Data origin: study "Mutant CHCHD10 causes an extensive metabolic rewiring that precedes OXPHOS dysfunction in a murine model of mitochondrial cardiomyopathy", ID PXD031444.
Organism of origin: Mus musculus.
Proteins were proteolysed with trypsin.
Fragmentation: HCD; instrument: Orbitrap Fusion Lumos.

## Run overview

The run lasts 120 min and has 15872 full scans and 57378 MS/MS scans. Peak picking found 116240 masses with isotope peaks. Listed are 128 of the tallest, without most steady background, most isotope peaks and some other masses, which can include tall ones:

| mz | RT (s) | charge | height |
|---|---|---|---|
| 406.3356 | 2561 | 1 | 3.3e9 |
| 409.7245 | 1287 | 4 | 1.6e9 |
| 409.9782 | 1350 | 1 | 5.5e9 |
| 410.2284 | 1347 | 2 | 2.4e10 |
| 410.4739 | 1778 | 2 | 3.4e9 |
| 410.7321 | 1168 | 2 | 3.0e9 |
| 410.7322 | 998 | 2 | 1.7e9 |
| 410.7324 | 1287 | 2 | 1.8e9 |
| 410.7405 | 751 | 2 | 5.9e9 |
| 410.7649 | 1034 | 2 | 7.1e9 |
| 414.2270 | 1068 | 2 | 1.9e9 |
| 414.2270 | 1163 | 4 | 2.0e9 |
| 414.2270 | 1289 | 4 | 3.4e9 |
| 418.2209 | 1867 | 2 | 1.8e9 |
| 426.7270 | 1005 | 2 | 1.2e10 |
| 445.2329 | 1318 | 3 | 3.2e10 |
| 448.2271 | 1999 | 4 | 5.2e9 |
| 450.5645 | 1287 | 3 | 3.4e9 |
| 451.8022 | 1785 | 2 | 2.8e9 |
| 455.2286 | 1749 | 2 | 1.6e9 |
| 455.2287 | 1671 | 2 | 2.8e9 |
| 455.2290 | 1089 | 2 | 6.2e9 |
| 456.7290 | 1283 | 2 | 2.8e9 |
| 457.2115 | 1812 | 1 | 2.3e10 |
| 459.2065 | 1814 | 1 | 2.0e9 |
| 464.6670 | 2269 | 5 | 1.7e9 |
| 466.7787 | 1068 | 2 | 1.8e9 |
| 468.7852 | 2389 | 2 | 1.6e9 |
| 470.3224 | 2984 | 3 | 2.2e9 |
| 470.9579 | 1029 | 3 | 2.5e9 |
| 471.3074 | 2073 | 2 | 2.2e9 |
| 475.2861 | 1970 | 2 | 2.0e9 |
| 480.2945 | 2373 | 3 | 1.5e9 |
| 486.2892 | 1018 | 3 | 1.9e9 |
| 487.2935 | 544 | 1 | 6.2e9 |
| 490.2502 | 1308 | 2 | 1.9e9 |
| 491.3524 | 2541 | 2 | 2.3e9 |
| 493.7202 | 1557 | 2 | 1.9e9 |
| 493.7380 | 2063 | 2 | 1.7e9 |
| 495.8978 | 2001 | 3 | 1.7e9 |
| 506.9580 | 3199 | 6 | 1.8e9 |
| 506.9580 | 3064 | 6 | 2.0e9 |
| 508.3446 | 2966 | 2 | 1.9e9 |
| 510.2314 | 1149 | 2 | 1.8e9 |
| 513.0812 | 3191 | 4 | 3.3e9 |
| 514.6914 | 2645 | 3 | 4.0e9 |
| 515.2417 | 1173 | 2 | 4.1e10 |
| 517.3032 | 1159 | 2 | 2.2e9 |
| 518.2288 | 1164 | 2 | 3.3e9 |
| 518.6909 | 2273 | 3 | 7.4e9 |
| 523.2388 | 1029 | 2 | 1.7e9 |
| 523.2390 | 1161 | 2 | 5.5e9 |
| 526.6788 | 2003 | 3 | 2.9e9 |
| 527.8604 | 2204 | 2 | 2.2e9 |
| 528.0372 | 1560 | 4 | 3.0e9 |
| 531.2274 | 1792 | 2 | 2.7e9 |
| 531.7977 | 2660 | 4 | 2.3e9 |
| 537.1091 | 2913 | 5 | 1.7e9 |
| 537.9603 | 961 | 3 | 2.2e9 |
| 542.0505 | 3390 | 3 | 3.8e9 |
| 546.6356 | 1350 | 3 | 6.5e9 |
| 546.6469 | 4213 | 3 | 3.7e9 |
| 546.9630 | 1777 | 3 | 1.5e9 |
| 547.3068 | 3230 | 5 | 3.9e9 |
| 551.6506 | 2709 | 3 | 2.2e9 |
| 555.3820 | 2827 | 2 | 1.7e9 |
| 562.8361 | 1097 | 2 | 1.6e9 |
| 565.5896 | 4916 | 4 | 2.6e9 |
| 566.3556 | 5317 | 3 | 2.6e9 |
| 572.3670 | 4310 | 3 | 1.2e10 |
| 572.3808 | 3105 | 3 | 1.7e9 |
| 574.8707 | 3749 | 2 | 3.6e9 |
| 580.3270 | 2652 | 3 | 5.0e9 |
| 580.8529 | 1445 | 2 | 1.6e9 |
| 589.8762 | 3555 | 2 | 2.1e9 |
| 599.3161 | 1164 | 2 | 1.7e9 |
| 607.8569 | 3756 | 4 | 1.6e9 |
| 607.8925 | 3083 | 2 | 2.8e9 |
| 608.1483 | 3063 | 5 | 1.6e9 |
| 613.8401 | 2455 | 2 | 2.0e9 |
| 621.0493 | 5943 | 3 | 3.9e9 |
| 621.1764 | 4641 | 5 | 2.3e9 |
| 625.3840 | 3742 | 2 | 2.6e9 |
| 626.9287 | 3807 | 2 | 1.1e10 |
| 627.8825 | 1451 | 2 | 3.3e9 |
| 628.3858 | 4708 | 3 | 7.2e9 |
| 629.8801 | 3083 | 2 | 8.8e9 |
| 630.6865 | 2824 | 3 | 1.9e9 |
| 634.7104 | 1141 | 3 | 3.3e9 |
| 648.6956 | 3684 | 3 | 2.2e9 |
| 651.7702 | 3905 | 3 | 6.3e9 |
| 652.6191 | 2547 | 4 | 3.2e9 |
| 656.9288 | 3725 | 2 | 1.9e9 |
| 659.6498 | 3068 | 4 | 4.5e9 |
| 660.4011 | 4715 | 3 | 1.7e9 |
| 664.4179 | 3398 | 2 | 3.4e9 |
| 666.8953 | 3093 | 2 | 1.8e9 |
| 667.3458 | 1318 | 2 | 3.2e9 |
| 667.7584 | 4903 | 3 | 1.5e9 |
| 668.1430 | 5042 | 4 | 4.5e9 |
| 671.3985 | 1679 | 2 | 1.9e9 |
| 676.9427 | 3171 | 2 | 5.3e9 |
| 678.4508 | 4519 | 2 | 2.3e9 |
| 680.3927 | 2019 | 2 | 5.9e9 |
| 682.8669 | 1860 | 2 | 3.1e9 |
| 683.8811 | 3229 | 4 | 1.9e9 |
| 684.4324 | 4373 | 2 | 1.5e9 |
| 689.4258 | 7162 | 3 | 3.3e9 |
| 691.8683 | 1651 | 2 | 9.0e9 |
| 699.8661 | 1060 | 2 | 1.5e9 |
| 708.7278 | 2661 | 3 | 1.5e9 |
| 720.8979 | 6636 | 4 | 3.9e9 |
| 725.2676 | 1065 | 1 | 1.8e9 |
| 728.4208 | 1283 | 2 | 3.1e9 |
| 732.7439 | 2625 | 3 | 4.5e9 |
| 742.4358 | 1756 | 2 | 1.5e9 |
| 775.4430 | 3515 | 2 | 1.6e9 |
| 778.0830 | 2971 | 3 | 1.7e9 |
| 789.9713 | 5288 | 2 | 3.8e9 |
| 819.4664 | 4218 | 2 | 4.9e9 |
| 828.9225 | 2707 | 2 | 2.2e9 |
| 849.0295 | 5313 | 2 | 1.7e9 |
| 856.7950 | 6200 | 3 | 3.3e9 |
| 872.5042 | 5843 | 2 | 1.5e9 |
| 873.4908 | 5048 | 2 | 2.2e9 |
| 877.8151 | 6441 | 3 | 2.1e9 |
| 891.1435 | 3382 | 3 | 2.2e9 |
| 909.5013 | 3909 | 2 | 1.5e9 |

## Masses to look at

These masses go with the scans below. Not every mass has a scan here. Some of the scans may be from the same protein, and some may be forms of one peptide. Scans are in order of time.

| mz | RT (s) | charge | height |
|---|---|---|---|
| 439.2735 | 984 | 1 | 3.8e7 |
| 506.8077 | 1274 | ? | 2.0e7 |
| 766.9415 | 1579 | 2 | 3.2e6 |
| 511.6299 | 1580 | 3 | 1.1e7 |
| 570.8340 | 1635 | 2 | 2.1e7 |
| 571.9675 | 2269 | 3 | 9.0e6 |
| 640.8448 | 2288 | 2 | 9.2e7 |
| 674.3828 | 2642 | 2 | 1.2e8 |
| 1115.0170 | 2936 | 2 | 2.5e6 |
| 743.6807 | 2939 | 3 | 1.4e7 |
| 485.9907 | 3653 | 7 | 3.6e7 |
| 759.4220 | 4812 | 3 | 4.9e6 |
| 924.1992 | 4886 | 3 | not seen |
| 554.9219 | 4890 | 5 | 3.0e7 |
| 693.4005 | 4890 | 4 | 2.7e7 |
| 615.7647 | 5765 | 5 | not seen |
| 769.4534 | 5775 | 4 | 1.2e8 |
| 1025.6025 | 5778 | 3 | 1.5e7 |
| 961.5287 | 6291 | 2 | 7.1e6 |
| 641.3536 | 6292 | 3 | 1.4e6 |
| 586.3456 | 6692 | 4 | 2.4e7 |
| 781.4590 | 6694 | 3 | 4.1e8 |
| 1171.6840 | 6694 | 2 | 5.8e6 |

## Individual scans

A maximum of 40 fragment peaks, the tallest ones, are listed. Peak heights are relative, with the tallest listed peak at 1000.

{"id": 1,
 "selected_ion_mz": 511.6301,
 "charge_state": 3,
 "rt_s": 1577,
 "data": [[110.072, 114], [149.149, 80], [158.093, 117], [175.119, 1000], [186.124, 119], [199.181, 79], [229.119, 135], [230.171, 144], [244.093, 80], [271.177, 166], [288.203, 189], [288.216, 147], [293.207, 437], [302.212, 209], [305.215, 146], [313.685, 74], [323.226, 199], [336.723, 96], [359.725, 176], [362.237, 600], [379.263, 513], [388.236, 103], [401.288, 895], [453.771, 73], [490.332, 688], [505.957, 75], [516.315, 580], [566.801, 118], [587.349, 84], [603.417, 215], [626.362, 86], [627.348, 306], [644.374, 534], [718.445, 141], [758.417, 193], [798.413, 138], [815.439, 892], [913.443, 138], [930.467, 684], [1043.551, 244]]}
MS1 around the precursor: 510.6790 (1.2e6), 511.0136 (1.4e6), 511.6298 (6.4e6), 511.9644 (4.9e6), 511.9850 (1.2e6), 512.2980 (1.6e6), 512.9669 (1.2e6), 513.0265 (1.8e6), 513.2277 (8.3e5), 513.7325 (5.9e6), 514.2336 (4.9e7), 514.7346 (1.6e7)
Peptide: GK(tmtpro)LDGNQDLIR
Estimated confidence: 99%
Could also be: none
Protein: Isocitrate dehydrogenase [NADP], mitochondrial (Idh2, P54071)
Peak annotations: 175.12 (y1), 288.20 (y2), 401.29 (y3), 516.32 (y4), 644.37 (y5), 758.42 (y6), 815.44 (y7), 930.47 (y8), 1043.55 (y9), 490.33 (b2), 603.42 (b3), 302.21 (b3++), 718.45 (b4), 359.73 (b4++), 388.24 (b5++), 566.80 (b8++), 158.09 (y1-NH3), 271.18 (y2-NH3), 626.36 (y5-H2O), 627.35 (y5-NH3), 313.69 (y5-H2O++), 798.41 (y7-NH3), 913.44 (y8-NH3), 293.21 (b3-H2O++), 505.96 (p-NH3+++), 229.12 (int. LD), 244.09 (int. QD), 305.22 (intact tag)

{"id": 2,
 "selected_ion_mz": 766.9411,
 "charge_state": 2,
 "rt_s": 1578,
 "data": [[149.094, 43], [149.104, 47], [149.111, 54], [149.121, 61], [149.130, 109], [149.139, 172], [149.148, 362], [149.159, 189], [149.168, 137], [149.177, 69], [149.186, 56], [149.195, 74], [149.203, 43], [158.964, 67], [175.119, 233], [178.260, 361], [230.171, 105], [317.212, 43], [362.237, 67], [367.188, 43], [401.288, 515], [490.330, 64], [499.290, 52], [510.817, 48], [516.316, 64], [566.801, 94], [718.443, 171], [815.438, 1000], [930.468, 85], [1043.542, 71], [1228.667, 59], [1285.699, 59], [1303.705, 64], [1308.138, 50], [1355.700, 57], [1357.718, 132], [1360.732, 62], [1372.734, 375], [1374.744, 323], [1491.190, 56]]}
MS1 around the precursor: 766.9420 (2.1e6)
Same neutral mass as scan 1, at another charge and at about the same time. The peaks in common include scan 1's b4, b8++, y1, y3, y4, y7, y8 and y9.
Peptide: GK(tmtpro)LDGNQDLIR
Estimated confidence: 99%
Could also be: none
Protein: Isocitrate dehydrogenase [NADP], mitochondrial (Idh2, P54071)
Peak annotations: 175.12 (y1), 401.29 (y3), 516.32 (y4), 815.44 (y7), 930.47 (y8), 1043.54 (y9), 490.33 (b2), 718.44 (b4), 566.80 (b8++), 499.29 (y4-NH3)

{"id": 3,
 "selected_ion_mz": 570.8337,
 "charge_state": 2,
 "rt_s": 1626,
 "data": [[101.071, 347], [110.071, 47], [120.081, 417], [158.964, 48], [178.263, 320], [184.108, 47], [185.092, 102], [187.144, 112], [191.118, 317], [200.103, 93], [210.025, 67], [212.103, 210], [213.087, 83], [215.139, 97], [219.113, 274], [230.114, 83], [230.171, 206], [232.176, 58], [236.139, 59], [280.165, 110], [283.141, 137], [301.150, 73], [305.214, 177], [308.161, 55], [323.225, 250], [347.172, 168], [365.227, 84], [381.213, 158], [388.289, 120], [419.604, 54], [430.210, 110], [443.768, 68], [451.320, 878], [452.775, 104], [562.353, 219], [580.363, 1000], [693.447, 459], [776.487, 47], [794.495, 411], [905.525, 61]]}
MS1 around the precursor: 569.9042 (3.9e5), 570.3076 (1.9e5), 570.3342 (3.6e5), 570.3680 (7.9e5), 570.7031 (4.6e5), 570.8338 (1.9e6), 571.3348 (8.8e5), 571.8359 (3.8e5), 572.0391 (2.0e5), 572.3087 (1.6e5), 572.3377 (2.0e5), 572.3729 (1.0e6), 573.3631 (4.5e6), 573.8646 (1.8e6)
Peptide: FAQTLEK(tmtpro)
Estimated confidence: 98%
Could also be: none
Protein: Isocitrate dehydrogenase [NADP], mitochondrial (Idh2, P54071)
Peak annotations: 451.32 (y1), 580.36 (y2), 693.45 (y3), 794.50 (y4), 219.11 (b2), 347.17 (b3), 562.35 (y2-H2O), 776.49 (y4-H2O), 905.53 (y5-NH3), 452.78 (y5-H2O++), 430.21 (b4-H2O), 191.12 (a2), 187.14 (int. TL-CO), 200.10 (int. AQ), 212.10 (int. QT-H2O), 215.14 (int. TL), 230.11 (int. QT), 283.14 (int. AQT-H2O), 301.15 (int. AQT), 101.07 (immonium Q), 120.08 (immonium F), 305.21 (intact tag)

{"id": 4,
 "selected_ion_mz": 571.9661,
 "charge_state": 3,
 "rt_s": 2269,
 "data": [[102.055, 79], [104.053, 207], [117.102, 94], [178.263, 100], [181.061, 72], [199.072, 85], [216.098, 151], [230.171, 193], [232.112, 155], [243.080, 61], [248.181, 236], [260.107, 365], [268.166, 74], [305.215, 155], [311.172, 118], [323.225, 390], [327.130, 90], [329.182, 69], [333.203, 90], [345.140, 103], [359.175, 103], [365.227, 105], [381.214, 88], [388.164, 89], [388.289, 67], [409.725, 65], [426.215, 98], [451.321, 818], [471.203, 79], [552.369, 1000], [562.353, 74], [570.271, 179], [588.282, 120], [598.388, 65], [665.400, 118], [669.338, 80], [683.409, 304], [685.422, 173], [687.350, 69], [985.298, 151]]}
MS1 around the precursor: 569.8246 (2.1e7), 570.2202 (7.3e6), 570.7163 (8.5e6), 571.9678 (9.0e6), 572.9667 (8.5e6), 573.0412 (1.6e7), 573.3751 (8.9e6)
Peptide: VC(cam)VQTVESGAMTK(tmtpro)
Estimated confidence: 99%
Could also be: none
Protein: Isocitrate dehydrogenase [NADP], mitochondrial (Idh2, P54071)
Peak annotations: 451.32 (y1), 552.37 (y2), 683.41 (y3), 260.11 (b2), 359.18 (b3), 588.28 (b5), 687.35 (b6), 665.40 (y3-H2O), 333.20 (y3-H2O++), 570.27 (b5-H2O), 669.34 (b6-H2O), 232.11 (a2), 216.10 (int. SGA), 311.17 (int. VQT-H2O), 329.18 (int. VQT), 345.14 (int. ESGA), 388.16 (int. C(cam)VQ), 102.06 (immonium E), 104.05 (immonium M), 305.22 (intact tag)

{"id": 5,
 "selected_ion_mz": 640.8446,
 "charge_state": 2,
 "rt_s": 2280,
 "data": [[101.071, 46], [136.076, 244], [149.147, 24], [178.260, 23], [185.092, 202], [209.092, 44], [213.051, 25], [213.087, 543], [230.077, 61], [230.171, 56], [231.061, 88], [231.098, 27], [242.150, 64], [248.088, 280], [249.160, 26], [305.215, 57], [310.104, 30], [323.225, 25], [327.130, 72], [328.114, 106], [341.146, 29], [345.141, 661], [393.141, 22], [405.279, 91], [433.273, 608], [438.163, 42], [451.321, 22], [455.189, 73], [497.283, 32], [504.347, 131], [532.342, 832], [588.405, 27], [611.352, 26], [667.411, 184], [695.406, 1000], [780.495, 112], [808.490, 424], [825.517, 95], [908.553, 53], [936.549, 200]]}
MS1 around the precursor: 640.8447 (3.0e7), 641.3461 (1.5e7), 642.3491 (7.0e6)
Peptide: (tmtpro)-QVYIQPDN
Estimated confidence: 99%
Could also be: none
Protein: F-actin-capping protein subunit beta (Capzb, P47757)
Peak annotations: 248.09 (y2), 345.14 (y3), 433.27 (b1), 532.34 (b2), 695.41 (b3), 808.49 (b4), 936.55 (b5), 230.08 (y2-H2O), 231.06 (y2-NH3), 327.13 (y3-H2O), 328.11 (y3-NH3), 455.19 (y4-H2O), 405.28 (a1), 504.35 (a2), 667.41 (a3), 780.50 (a4), 908.55 (a5), 185.09 (int. PD-CO), 213.09 (int. PD), 242.15 (int. IQ), 341.15 (int. QPD), 101.07 (immonium Q), 136.08 (immonium Y), 305.22 (intact tag)

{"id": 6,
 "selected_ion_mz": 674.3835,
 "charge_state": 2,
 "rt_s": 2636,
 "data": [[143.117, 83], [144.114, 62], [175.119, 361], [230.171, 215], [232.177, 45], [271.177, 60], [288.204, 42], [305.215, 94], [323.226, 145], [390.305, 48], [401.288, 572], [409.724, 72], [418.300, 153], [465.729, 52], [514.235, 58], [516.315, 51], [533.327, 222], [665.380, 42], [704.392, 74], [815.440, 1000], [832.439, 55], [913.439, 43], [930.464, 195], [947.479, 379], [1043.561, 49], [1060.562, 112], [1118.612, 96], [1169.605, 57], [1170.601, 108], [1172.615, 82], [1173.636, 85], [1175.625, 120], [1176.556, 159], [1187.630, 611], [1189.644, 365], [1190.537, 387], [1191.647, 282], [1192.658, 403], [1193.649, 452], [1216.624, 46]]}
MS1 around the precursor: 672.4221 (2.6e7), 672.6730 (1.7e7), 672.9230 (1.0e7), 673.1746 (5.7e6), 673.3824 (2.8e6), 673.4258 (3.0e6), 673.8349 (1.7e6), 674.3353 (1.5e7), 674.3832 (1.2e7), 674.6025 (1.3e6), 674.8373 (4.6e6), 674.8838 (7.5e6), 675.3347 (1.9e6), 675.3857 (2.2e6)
Against scan 2, this peptide measures about 185.12 Da lighter. Shared peaks include that scan's y1, y3, y4, y7 and y8. Shifted by that mass: that scan's b4 to 533.33 (b2 here).
Peptide: (tmtpro)-LDGNQDLIR
Estimated confidence: 99%
Could also be: none
Protein: Isocitrate dehydrogenase [NADP], mitochondrial (Idh2, P54071)
Peak annotations: 175.12 (y1), 288.20 (y2), 401.29 (y3), 516.32 (y4), 815.44 (y7), 930.46 (y8), 418.30 (b1), 533.33 (b2), 704.39 (b4), 947.48 (b6), 1060.56 (b7), 1173.64 (b8), 271.18 (y2-NH3), 913.44 (y8-NH3), 390.31 (a1), 665.38 (p-H2O++), 305.22 (intact tag)

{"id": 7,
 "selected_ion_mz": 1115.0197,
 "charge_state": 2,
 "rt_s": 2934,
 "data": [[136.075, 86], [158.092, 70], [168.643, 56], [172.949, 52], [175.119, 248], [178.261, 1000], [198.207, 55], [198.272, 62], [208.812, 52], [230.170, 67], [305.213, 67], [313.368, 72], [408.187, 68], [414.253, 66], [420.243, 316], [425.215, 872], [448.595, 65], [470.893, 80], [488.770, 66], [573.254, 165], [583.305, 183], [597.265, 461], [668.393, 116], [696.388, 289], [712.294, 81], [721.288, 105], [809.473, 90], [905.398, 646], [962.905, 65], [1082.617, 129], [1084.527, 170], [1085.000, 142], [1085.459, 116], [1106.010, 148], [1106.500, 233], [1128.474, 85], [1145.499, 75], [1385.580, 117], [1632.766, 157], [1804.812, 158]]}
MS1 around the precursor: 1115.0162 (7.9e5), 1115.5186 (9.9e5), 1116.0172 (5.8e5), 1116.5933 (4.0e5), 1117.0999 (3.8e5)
Peptide: (tmtpro)-DYLLC(cam)DYNRDGDSYR
Estimated confidence: 99%
Could also be: none
Protein: F-actin-capping protein subunit beta (Capzb, P47757)
Peak annotations: 175.12 (y1), 425.22 (y3), 597.27 (y5), 712.29 (y6), 1145.50 (y9), 573.25 (y9++), 905.40 (y14++), 420.24 (b1), 583.31 (b2), 696.39 (b3), 809.47 (b4), 1084.53 (b6), 1632.77 (b10), 1804.81 (b12), 158.09 (y1-NH3), 408.19 (y3-NH3), 1128.47 (y9-NH3), 668.39 (a3), 1106.01 (p-H2O++), 1106.50 (p-NH3++), 136.08 (immonium Y), 305.21 (intact tag)

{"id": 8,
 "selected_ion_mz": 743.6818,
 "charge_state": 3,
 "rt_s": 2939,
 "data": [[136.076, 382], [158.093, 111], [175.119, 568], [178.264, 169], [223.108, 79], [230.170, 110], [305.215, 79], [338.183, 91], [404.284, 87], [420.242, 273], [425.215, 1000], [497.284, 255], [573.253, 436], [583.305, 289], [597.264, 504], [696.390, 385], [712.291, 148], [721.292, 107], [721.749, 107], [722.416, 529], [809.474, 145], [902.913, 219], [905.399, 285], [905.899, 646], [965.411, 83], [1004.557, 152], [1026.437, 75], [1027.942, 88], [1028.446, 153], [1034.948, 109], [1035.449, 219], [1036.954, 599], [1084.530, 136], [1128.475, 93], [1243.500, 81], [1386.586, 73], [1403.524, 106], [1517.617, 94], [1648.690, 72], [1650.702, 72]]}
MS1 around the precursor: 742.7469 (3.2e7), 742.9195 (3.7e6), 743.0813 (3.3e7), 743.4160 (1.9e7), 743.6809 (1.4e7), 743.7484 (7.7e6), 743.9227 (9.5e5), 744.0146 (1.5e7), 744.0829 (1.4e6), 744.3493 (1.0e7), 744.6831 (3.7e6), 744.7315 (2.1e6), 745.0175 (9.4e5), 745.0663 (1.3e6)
Same neutral mass as scan 7, at another charge and at about the same time. Shared peaks include that scan's b4, b6, y1, y3, y5, y6, y9++ and y14++.
Peptide: (tmtpro)-DYLLC(cam)DYNRDGDSYR
Estimated confidence: 99%
Could also be: none
Protein: F-actin-capping protein subunit beta (Capzb, P47757)
Peak annotations: 175.12 (y1), 338.18 (y2), 425.22 (y3), 597.26 (y5), 712.29 (y6), 573.25 (y9++), 905.40 (y14++), 420.24 (b1), 583.31 (b2), 696.39 (b3), 809.47 (b4), 1084.53 (b6), 902.91 (b12++), 158.09 (y1-NH3), 965.41 (y8-NH3), 1128.48 (y9-NH3), 1243.50 (y10-NH3), 1403.52 (y11-NH3), 136.08 (immonium Y), 305.22 (intact tag)

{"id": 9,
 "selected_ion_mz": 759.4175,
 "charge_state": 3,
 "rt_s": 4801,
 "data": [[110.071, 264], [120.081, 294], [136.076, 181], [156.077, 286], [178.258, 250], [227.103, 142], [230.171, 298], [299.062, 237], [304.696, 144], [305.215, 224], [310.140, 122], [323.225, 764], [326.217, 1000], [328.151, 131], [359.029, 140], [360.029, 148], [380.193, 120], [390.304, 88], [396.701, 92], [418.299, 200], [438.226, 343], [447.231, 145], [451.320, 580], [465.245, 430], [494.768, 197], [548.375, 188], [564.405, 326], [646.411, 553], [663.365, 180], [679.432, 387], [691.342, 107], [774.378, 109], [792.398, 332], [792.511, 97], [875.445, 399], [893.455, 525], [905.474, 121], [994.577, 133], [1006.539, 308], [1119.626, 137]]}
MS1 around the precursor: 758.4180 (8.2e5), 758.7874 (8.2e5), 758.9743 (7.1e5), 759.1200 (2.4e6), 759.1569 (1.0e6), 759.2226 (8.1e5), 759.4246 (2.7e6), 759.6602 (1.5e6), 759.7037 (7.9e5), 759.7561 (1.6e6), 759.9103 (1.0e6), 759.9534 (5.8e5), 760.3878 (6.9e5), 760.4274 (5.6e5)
Peptide: (tmtpro)-AGTEETILYSDIDLK(tmtpro)
Estimated confidence: 90%
Could also be: none
Protein: Omega-amidase NIT2 (Nit2, Q9JHW2)
Peak annotations: 451.32 (y1), 564.41 (y2), 679.43 (y3), 792.51 (y4), 994.58 (y6), 663.37 (b4), 893.46 (b6), 1006.54 (b7), 1119.63 (b8), 875.45 (b6-H2O), 136.08 (immonium Y), 305.22 (intact tag)

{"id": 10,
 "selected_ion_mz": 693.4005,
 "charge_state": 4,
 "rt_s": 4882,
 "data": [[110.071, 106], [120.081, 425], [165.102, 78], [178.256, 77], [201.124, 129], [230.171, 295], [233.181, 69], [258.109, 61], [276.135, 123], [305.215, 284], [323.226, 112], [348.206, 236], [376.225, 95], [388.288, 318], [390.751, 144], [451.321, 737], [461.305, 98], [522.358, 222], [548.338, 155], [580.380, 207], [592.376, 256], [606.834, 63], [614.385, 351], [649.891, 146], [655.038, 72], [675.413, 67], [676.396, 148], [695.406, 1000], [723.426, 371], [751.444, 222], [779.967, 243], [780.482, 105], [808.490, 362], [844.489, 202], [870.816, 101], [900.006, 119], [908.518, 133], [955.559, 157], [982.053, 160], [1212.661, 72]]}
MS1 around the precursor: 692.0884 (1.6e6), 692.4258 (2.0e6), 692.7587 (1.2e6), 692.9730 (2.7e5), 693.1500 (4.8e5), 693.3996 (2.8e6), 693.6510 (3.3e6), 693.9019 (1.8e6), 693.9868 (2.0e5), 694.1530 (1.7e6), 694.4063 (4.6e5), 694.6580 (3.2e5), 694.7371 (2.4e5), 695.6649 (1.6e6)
Peptide: FK(tmtpro)DIFQEIFDK(tmtpro)HYK(tmtpro)
Estimated confidence: 99%
Could also be: none
Protein: Isocitrate dehydrogenase [NADP], mitochondrial (Idh2, P54071)
Peak annotations: 451.32 (y1), 614.39 (y2), 751.44 (y3), 376.23 (y3++), 592.38 (y4++), 649.89 (y5++), 723.43 (y6++), 779.97 (y7++), 844.49 (y8++), 908.52 (y9++), 982.05 (y10++), 655.04 (y10+++), 580.38 (b2), 695.41 (b3), 348.21 (b3++), 808.49 (b4), 955.56 (b5), 1212.66 (b7), 606.83 (b7++), 900.01 (y9-NH3++), 258.11 (int. QE), 276.14 (int. FQ), 548.34 (int. K(tmtpro)D), 110.07 (immonium H), 120.08 (immonium F), 305.22 (intact tag)

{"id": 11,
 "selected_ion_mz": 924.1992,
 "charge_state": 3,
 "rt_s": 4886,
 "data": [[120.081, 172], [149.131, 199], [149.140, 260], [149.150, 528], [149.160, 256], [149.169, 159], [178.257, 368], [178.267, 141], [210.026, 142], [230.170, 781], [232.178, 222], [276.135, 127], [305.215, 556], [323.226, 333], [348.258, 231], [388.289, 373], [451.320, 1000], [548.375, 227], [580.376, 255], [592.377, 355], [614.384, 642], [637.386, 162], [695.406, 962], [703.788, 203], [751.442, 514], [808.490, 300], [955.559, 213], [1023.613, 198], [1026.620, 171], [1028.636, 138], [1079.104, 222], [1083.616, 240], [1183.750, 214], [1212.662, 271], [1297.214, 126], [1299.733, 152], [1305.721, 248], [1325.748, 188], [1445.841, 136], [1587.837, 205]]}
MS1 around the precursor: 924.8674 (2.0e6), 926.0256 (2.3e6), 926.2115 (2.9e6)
Same neutral mass as scan 10, in a different charge state and at about the same time. Shared peaks include that scan's b3, b4, b5, b7, y1, y2, y3 and y4++.
Peptide: FK(tmtpro)DIFQEIFDK(tmtpro)HYK(tmtpro)
Estimated confidence: 99%
Could also be: none
Protein: Isocitrate dehydrogenase [NADP], mitochondrial (Idh2, P54071)
Peak annotations: 451.32 (y1), 614.38 (y2), 751.44 (y3), 1183.75 (y4), 592.38 (y4++), 1445.84 (y6), 580.38 (b2), 695.41 (b3), 808.49 (b4), 955.56 (b5), 1083.62 (b6), 1212.66 (b7), 1325.75 (b8), 1587.84 (b10), 1079.10 (b12++), 276.14 (int. FQ), 120.08 (immonium F), 305.22 (intact tag)

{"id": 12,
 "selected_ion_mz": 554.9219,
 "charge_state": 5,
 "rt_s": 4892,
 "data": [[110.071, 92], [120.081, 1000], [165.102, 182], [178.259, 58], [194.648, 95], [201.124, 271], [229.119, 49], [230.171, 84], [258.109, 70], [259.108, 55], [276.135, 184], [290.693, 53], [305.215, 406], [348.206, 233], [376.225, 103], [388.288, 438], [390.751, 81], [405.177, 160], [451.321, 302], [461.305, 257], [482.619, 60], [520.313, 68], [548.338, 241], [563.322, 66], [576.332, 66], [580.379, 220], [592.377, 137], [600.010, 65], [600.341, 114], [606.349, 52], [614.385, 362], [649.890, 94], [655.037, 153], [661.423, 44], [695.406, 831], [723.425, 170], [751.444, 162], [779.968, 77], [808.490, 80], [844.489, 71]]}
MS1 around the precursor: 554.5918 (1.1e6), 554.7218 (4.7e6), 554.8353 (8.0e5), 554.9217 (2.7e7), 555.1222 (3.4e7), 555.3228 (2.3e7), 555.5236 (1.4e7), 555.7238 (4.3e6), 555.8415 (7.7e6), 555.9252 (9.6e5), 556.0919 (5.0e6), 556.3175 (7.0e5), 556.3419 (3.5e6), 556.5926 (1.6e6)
The same neutral mass as scan 10, in a different charge state and at about the same time. Shared peaks include that scan's y3, y3++, y4++, y5++, y6++, y7++, y8++ and y10+++.
Peptide: FK(tmtpro)DIFQEIFDK(tmtpro)HYK(tmtpro)
Estimated confidence: 99%
Could also be: none
Protein: Isocitrate dehydrogenase [NADP], mitochondrial (Idh2, P54071)
Peak annotations: 451.32 (y1), 614.39 (y2), 751.44 (y3), 376.23 (y3++), 592.38 (y4++), 649.89 (y5++), 723.43 (y6++), 482.62 (y6+++), 779.97 (y7++), 520.31 (y7+++), 844.49 (y8++), 655.04 (y10+++), 580.38 (b2), 290.69 (b2++), 695.41 (b3), 348.21 (b3++), 808.49 (b4), 201.12 (int. DI-CO), 229.12 (int. DI), 258.11 (int. QE), 276.14 (int. FQ), 405.18 (int. FQE), 548.34 (int. K(tmtpro)D), 661.42 (int. K(tmtpro)DI), 110.07 (immonium H), 120.08 (immonium F), 305.22 (intact tag)

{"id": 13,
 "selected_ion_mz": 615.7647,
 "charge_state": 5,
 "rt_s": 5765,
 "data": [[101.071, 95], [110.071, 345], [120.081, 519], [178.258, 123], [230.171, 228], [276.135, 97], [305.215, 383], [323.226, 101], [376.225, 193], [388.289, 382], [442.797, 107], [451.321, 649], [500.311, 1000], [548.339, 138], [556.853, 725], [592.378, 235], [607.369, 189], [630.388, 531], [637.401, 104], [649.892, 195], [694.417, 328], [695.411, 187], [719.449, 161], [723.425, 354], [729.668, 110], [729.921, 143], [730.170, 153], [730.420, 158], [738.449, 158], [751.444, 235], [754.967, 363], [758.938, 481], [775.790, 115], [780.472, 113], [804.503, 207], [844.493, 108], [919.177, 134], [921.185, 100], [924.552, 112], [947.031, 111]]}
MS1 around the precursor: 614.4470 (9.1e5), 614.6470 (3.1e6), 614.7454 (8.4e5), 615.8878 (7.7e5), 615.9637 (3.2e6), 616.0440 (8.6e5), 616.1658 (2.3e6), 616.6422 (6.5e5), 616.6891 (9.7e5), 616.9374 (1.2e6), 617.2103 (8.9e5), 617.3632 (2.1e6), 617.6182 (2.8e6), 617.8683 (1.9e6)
Compared with scan 11, this peptide measures about 304.21 Da heavier. Recurring here: scan 11's y1, y3 and y4++.
Peptide: (tmtpro)-FK(tmtpro)DIFQEIFDK(tmtpro)HYK(tmtpro)
Estimated confidence: 99%
Could also be: none
Protein: Isocitrate dehydrogenase [NADP], mitochondrial (Idh2, P54071)
Peak annotations: 451.32 (y1), 751.44 (y3), 376.23 (y3++), 592.38 (y4++), 649.89 (y5++), 723.43 (y6++), 844.49 (y8++), 442.80 (b2++), 500.31 (b3++), 556.85 (b4++), 630.39 (b5++), 694.42 (b6++), 758.94 (b7++), 548.34 (b4-NH3++), 276.14 (int. FQ), 695.41 (int. FDK(tmtpro)), 101.07 (immonium Q), 110.07 (immonium H), 120.08 (immonium F), 305.22 (intact tag)

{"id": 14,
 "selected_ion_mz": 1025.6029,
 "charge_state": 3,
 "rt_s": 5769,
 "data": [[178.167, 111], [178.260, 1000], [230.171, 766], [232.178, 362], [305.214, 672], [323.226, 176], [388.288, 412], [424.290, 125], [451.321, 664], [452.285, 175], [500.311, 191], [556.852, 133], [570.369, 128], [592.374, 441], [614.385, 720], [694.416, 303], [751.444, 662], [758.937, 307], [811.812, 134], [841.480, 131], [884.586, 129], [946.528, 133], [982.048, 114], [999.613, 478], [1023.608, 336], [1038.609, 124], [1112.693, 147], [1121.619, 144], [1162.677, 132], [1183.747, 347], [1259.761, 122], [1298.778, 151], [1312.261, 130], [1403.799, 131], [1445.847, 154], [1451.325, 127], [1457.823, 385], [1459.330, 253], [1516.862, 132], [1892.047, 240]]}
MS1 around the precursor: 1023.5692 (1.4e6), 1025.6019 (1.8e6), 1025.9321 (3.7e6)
Same neutral mass as scan 13, at another charge and at about the same time. Shared peaks include that scan's b3++, b4++, b6++, b7++, y1, y3 and y4++.
Peptide: (tmtpro)-FK(tmtpro)DIFQEIFDK(tmtpro)HYK(tmtpro)
Estimated confidence: 99%
Could also be: none
Protein: Isocitrate dehydrogenase [NADP], mitochondrial (Idh2, P54071)
Peak annotations: 451.32 (y1), 614.39 (y2), 751.44 (y3), 1183.75 (y4), 592.37 (y4++), 1298.78 (y5), 1445.85 (y6), 982.05 (y10++), 1312.26 (y13++), 452.29 (b1), 884.59 (b2), 999.61 (b3), 500.31 (b3++), 1112.69 (b4), 556.85 (b4++), 1259.76 (b5), 694.42 (b6++), 1516.86 (b7), 758.94 (b7++), 1892.05 (b10), 946.53 (b10++), 1162.68 (b11++), 424.29 (a1), 570.37 (int. K(tmtpro)H), 305.21 (intact tag)

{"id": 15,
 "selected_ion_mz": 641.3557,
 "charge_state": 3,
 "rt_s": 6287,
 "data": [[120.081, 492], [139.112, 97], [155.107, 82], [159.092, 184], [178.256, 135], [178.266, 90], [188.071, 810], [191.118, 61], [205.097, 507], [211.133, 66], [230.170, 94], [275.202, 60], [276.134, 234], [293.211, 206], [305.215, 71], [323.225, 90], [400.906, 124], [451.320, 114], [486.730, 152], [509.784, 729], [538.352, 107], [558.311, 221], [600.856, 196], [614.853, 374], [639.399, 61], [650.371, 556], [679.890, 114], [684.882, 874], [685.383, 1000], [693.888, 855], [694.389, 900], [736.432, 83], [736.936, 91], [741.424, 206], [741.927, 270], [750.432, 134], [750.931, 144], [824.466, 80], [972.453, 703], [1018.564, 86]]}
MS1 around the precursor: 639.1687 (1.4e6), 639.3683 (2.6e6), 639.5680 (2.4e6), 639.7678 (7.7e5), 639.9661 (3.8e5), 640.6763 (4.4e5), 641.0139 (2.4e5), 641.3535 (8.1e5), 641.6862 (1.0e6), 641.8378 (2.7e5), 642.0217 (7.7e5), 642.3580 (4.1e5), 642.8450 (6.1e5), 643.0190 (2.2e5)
Peptide: (tmtpro)-GRPTSTNPIASIFAW
Estimated confidence: 99%
Could also be: none
Protein: Isocitrate dehydrogenase [NADP], mitochondrial (Idh2, P54071)
Peak annotations: 205.10 (y1), 276.13 (y2), 1018.56 (b7), 509.78 (b7++), 558.31 (b8++), 614.85 (b9++), 650.37 (b10++), 693.89 (b11++), 750.43 (b12++), 684.88 (b11-H2O++), 741.42 (b12-H2O++), 120.08 (immonium F), 159.09 (immonium W), 305.22 (intact tag), 685.38 (b11-H2O++ isotope), 694.39 (b11++ isotope), 741.93 (b12-H2O++ isotope), 750.93 (b12++ isotope)

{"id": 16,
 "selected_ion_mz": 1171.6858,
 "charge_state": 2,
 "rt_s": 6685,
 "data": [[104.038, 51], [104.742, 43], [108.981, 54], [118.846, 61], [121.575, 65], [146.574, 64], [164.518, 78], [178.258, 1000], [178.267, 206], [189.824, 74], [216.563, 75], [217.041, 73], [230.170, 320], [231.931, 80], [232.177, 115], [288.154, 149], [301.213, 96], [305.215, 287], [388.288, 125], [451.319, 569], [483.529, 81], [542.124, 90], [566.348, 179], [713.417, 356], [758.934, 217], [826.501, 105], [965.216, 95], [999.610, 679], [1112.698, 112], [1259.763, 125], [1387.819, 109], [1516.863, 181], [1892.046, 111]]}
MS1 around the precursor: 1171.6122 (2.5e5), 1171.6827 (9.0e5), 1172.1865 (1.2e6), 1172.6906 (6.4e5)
Against scan 14, this peptide measures about 732.43 Da lighter. Shared peaks include that scan's b3, b4, b5, b7, b7++, b10 and y1. Moved by the same mass: scan 14's y5 to 566.35 (y2 here), y6 to 713.42 (y3 here).
Peptide: (tmtpro)-FK(tmtpro)DIFQEIFDK(tmtpro)
Estimated confidence: 99%
Could also be: none
Protein: Isocitrate dehydrogenase [NADP], mitochondrial (Idh2, P54071)
Peak annotations: 451.32 (y1), 566.35 (y2), 713.42 (y3), 826.50 (y4), 999.61 (b3), 1112.70 (b4), 1259.76 (b5), 1387.82 (b6), 1516.86 (b7), 758.93 (b7++), 1892.05 (b10), 305.22 (intact tag)

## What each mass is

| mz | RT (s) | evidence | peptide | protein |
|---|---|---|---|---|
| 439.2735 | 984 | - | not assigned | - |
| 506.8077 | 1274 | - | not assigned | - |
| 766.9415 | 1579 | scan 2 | GK(tmtpro)LDGNQDLIR | Idh2 |
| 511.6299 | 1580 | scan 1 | GK(tmtpro)LDGNQDLIR | Idh2 |
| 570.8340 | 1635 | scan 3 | FAQTLEK(tmtpro) | Idh2 |
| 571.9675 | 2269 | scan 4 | VC(cam)VQTVESGAMTK(tmtpro) | Idh2 |
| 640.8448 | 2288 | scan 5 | (tmtpro)-QVYIQPDN | Capzb |
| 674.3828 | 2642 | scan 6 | (tmtpro)-LDGNQDLIR | Idh2 |
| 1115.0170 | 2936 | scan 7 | (tmtpro)-DYLLC(cam)DYNRDGDSYR | Capzb |
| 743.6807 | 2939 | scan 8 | (tmtpro)-DYLLC(cam)DYNRDGDSYR | Capzb |
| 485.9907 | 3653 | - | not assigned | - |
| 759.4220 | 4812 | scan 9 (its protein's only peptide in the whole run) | (tmtpro)-AGTEETILYSDIDLK(tmtpro) | Nit2 (rests on one peptide) |
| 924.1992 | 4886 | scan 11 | FK(tmtpro)DIFQEIFDK(tmtpro)HYK(tmtpro) | Idh2 |
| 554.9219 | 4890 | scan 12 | FK(tmtpro)DIFQEIFDK(tmtpro)HYK(tmtpro) | Idh2 |
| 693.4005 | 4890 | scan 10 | FK(tmtpro)DIFQEIFDK(tmtpro)HYK(tmtpro) | Idh2 |
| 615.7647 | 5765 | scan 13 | (tmtpro)-FK(tmtpro)DIFQEIFDK(tmtpro)HYK(tmtpro) | Idh2 |
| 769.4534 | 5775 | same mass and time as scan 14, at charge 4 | (tmtpro)-FK(tmtpro)DIFQEIFDK(tmtpro)HYK(tmtpro) | Idh2 |
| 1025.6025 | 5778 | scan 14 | (tmtpro)-FK(tmtpro)DIFQEIFDK(tmtpro)HYK(tmtpro) | Idh2 |
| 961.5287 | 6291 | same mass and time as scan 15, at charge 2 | (tmtpro)-GRPTSTNPIASIFAW | Idh2 |
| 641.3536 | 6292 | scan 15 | (tmtpro)-GRPTSTNPIASIFAW | Idh2 |
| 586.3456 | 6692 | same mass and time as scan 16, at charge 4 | (tmtpro)-FK(tmtpro)DIFQEIFDK(tmtpro) | Idh2 |
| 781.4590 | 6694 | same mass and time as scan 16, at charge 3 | (tmtpro)-FK(tmtpro)DIFQEIFDK(tmtpro) | Idh2 |
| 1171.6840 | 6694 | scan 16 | (tmtpro)-FK(tmtpro)DIFQEIFDK(tmtpro) | Idh2 |

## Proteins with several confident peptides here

- Scans 1, 2, 3, 4, 6, 10, 11, 12, 13, 14, 15 and 16: 7 peptides of Isocitrate dehydrogenase [NADP], mitochondrial (Idh2, P54071). These scans cover residues 262-275, 361-375 and 383-413 of its 452 residues.
- Scans 5, 7 and 8: 2 peptides of F-actin-capping protein subunit beta (Capzb, P47757). These scans cover residues 58-72 and 270-277 of its 277 residues.